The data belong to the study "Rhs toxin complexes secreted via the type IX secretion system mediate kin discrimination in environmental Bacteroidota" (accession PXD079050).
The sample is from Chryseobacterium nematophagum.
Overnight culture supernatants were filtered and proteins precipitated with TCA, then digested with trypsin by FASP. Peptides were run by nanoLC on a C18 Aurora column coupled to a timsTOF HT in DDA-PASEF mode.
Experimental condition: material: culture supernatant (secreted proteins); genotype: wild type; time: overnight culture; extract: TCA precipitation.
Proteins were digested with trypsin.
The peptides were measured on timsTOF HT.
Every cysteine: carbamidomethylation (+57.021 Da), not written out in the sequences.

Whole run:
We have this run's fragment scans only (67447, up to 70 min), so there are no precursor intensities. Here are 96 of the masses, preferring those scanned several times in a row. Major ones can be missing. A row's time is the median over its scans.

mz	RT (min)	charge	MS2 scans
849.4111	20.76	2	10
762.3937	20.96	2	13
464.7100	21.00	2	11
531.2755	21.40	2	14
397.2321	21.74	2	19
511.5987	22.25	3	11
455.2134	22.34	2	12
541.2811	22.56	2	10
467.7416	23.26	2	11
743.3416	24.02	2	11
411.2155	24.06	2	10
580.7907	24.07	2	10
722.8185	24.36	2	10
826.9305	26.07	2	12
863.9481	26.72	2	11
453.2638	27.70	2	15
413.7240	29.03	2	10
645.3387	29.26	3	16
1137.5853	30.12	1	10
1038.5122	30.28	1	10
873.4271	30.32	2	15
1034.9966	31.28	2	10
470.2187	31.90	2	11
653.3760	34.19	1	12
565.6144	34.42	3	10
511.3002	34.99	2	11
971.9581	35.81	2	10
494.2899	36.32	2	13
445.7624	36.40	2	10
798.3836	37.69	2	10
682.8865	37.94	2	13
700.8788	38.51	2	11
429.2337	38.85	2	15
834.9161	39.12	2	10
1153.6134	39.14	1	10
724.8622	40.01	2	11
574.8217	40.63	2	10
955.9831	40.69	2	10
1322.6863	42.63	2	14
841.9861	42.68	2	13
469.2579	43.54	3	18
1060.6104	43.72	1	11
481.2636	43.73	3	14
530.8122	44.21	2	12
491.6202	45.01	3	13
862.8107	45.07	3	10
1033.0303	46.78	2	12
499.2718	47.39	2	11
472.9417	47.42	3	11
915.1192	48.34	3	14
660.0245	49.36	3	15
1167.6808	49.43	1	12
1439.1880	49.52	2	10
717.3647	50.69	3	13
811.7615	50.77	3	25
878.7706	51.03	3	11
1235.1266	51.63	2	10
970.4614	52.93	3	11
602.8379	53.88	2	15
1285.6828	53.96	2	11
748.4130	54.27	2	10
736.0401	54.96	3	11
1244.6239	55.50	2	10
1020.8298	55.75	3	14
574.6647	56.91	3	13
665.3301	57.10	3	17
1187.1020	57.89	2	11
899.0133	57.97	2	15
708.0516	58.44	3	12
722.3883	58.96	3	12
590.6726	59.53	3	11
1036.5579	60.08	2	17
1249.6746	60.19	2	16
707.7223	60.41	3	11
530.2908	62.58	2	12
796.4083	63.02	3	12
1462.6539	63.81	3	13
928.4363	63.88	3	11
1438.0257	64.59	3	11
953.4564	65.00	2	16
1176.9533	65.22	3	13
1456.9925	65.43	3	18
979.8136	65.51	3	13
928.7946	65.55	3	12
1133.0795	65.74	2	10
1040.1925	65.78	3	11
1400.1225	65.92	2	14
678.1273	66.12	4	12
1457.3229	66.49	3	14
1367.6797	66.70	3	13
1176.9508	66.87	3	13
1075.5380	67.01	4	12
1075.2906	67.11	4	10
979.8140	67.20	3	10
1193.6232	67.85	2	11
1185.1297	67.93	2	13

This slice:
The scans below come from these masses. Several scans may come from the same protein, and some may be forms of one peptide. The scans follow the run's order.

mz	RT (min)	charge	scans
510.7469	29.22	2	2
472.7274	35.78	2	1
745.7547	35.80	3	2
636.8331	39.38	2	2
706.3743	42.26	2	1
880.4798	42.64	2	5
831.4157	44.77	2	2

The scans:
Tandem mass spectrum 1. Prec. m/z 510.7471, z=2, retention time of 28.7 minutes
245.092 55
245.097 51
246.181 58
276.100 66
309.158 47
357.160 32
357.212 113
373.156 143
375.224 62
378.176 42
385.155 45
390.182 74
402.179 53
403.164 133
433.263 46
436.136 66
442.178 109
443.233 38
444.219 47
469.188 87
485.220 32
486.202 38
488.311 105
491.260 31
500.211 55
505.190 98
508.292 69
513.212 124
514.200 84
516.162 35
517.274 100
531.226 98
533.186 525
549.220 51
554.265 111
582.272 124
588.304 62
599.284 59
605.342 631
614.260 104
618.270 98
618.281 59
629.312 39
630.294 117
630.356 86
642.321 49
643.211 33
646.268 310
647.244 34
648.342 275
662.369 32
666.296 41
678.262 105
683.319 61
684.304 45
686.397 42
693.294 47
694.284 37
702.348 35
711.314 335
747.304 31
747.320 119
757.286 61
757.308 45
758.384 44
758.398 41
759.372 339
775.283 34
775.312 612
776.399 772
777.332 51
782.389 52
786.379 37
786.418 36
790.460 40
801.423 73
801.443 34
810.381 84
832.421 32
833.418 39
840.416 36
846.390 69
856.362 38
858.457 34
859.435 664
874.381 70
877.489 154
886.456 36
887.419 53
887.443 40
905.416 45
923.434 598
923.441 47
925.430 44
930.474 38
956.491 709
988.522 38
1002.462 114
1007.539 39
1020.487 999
Call: unassigned

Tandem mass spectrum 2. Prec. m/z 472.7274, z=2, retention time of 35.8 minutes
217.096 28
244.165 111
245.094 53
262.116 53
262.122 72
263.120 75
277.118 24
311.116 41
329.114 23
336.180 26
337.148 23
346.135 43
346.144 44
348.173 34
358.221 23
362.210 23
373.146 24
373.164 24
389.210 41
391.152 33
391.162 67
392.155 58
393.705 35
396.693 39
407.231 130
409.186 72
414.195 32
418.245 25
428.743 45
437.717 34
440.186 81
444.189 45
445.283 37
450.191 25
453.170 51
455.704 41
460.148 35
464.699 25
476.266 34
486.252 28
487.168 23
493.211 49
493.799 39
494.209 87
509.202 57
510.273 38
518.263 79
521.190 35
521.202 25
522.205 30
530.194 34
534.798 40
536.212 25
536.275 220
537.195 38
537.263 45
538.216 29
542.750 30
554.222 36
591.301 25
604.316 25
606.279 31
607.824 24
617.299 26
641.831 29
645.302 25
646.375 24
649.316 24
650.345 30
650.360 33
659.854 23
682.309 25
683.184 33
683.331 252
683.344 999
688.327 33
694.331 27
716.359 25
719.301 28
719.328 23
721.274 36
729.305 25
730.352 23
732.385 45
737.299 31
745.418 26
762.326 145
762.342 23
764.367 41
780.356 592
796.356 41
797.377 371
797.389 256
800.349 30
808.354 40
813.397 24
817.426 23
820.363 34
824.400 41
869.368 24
Call: FNFEYPK
Confidence: secure, 99%
Matched peaks: [(683.34, "y5"), (780.36, "y6-NH3"), (797.38, "y6"), (536.28, "y4"), (407.23, "y3"), (244.17, "y2"), (518.26, "y4-H2O"), (409.19, "b3"), (391.16, "internal NFE"), (392.16, "b3-NH3"), (245.09, "b2-NH3"), (262.12, "b2"), (554.22, "internal NFEY"), (521.20, "b4-NH3"), (277.12, "internal FE")]

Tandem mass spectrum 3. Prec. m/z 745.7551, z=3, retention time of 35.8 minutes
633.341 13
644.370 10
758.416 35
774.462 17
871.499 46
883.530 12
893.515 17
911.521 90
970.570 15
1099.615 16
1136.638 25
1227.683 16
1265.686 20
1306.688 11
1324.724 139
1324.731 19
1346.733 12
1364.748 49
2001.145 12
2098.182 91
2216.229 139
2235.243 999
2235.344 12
Call: HPIKHQGLPQEVLNENLLR
Confidence: secure, 99%
Matched peaks: [(2235.24, "p"), (1324.72, "y11"), (2098.18, "y18"), (911.52, "b8"), (1364.75, "b12"), (871.50, "y7"), (758.42, "y6"), (1136.64, "b10"), (1265.69, "b11"), (893.52, "b8-H2O"), (1227.68, "y10"), (1099.62, "y9"), (970.57, "y8"), (633.34, "b11(2+)"), (2001.15, "y17"), (883.53, "a8"), (1346.73, "b12-H2O"), (644.37, "y5")]

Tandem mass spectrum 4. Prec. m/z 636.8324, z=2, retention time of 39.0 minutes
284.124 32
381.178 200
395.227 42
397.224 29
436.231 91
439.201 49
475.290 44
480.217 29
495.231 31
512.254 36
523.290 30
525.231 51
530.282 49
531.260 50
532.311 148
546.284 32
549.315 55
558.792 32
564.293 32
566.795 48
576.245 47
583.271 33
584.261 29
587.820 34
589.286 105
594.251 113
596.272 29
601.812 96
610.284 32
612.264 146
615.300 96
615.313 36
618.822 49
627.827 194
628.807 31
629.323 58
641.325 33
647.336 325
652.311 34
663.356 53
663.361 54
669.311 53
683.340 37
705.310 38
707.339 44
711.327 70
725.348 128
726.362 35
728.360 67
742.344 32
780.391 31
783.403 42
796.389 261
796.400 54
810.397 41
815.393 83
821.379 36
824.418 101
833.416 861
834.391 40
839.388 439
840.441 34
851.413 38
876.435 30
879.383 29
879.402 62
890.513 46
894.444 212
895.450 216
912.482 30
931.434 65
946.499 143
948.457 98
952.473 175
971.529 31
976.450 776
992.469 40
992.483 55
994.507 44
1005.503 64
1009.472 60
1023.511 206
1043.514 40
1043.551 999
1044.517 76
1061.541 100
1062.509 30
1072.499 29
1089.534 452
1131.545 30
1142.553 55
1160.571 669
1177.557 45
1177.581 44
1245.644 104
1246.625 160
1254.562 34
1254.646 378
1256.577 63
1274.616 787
Call: QTPIWDGTLGGK
Confidence: secure, 99%
Matched peaks: [(1043.55, "y10"), (833.42, "y8"), (647.34, "y7"), (627.83, "p-H2O(2+)"), (532.31, "y6"), (946.50, "y9"), (629.32, "y7-H2O"), (994.51, "b9-H2O"), (475.29, "y5"), (512.25, "internal PIWD"), (564.29, "y11-NH3(2+)"), (397.22, "internal PIW")]

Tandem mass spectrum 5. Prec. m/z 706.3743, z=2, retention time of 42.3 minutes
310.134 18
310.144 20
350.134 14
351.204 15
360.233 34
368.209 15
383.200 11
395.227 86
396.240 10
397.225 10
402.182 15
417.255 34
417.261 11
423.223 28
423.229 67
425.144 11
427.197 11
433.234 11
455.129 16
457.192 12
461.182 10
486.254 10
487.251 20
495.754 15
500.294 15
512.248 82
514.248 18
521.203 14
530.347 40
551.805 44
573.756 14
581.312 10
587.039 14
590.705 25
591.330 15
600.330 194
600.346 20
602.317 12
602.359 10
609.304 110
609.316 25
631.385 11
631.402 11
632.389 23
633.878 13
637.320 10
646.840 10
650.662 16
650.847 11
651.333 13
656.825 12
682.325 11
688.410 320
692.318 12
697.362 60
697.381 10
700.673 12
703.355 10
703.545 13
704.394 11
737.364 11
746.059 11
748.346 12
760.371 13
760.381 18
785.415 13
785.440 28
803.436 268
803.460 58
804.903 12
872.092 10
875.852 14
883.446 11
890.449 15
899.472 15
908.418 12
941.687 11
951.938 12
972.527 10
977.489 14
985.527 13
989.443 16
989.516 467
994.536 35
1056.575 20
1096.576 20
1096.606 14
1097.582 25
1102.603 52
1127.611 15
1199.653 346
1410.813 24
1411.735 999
Call: (-17.03)-QTPIWDGTLGGKR
Confidence: secure, 99%
Matched peaks: [(1411.74, "p"), (989.52, "y9"), (1199.65, "y11"), (688.41, "y7"), (803.44, "y8"), (600.33, "y11(2+)"), (609.30, "b5"), (395.23, "a4"), (512.25, "internal PIWD"), (697.36, "p-H2O(2+)"), (1102.60, "y10"), (551.81, "y10(2+)"), (530.35, "y5"), (417.26, "y4"), (360.23, "y3"), (423.22, "b4"), (310.14, "b3"), (591.33, "y11-H2O(2+)"), (977.49, "b9-H2O"), (785.42, "y8-H2O"), (650.85, "y12(2+)"), (631.39, "y6"), (397.23, "internal PIW"), (486.25, "y9-H2O(2+)")]

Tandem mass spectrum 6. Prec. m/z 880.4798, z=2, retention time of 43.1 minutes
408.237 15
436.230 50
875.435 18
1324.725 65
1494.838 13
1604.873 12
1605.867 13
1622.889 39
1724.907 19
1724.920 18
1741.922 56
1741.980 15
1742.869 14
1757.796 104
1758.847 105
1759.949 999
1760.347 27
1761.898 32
Relative to scan 3, the neutral mass is about 475.30 Da lighter. Recurring here: scan 3's y11. Shifted by that mass: scan 3's b8 to 436.23 (b4 here), y18 to 1622.89 (y14 here).
Call: HQGLPQEVLNENLLR
Confidence: uncertain, 60%
Matched peaks: [(1759.95, "p"), (1324.73, "y11"), (436.23, "b4"), (1622.89, "y14"), (408.24, "a4"), (1494.84, "y13"), (1605.87, "y14-NH3"), (1604.87, "y14-H2O")]

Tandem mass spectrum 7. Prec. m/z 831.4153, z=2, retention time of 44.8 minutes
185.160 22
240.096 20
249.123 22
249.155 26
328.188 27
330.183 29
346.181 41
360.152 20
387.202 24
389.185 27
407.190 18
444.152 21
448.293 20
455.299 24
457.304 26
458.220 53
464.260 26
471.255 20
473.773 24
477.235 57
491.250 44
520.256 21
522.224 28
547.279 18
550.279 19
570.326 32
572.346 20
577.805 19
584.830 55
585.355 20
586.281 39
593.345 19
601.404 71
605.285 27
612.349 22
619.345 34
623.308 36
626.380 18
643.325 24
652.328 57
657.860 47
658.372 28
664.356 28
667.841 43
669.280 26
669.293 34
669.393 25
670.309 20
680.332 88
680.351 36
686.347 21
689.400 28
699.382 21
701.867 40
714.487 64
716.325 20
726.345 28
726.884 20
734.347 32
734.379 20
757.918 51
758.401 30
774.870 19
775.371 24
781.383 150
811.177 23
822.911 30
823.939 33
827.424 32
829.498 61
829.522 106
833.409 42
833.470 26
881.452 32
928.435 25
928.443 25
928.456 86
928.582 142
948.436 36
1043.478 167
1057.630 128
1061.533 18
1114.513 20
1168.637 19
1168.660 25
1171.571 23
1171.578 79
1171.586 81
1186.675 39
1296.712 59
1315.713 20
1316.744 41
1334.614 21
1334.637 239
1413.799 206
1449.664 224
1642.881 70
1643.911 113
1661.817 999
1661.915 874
Call: LVDYKN(+0.98)FTGSVFDR
Confidence: secure, 99%
Matched peaks: [(1661.82, "p"), (1334.64, "y11"), (1449.66, "y12"), (1043.48, "y9"), (781.38, "y7"), (680.33, "y6"), (928.46, "y8"), (491.25, "b4"), (586.28, "y10(2+)"), (623.31, "y5"), (619.35, "b5"), (881.45, "b7"), (822.91, "p-NH3(2+)"), (328.19, "b3"), (775.37, "y13(2+) M+1"), (1171.57, "y10"), (520.26, "b9(2+)"), (716.33, "y12-H2O(2+)"), (734.38, "b6"), (774.87, "y13(2+)"), (407.19, "internal DYK")]

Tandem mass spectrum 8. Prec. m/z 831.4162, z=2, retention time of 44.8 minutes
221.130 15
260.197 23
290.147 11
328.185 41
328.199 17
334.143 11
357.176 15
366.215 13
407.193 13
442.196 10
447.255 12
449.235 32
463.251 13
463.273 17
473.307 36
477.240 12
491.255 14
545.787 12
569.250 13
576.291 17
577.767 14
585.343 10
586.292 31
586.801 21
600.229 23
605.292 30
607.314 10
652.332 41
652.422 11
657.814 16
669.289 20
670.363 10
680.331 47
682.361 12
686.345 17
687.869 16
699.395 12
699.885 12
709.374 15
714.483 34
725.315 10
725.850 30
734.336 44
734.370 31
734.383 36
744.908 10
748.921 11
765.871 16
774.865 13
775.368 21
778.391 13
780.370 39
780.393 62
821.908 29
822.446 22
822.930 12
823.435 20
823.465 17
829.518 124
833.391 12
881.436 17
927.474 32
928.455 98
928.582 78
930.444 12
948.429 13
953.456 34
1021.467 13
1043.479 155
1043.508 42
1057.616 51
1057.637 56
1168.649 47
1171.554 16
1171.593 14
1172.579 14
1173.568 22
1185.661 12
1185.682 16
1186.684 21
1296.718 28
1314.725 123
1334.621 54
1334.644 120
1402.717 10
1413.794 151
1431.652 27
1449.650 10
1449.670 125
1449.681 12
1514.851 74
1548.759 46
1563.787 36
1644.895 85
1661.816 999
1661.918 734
Same precursor as scan 7 and at about the same time. The peaks in common include that scan's y6, y8, y9, y10, y10(2+), y11, y12 and y13(2+).
Call: LVDYKN(+0.98)FTGSVFDR
Confidence: secure, 99%
Matched peaks: [(1661.82, "p"), (1043.48, "y9"), (1449.67, "y12"), (1334.64, "y11"), (928.46, "y8"), (680.33, "y6"), (1548.76, "y13"), (328.19, "b3"), (734.37, "b6"), (586.29, "y10(2+)"), (605.29, "y5-H2O"), (1431.65, "y12-H2O"), (775.37, "y13(2+) M+1"), (881.44, "b7"), (765.87, "y13-H2O(2+)"), (491.26, "b4"), (577.77, "y10-NH3(2+)"), (1171.59, "y10"), (774.87, "y13(2+)"), (290.15, "y2")]

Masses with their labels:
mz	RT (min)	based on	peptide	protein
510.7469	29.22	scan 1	unknown	-
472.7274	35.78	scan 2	FNFEYPK	Gliding motility-associated C-terminal domain-containing protein (A0A3M7L9A1)
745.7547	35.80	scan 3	HPIKHQGLPQEVLNENLLR	CSN1S1 of Bos taurus, a contaminant
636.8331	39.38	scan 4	QTPIWDGTLGGK	Gliding motility-associated C-terminal domain-containing protein (A0A3M7L9A1)
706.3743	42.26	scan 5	(-17.03)-QTPIWDGTLGGKR	Gliding motility-associated C-terminal domain-containing protein (A0A3M7L9A1)
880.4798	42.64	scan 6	HQGLPQEVLNENLLR (uncertain)	CSN1S1 of Bos taurus, a contaminant, if the peptide is right
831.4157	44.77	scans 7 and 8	LVDYKN(+0.98)FTGSVFDR	Gliding motility-associated C-terminal domain-containing protein (A0A3M7L9A1)

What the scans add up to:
- Scans 2, 4, 5, 7 and 8: 4 peptides of Gliding motility-associated C-terminal domain-containing protein (D1632_13400, A0A3M7L9A1). These scans cover residues 720-733, 744-756 and 766-772 of its 789 residues.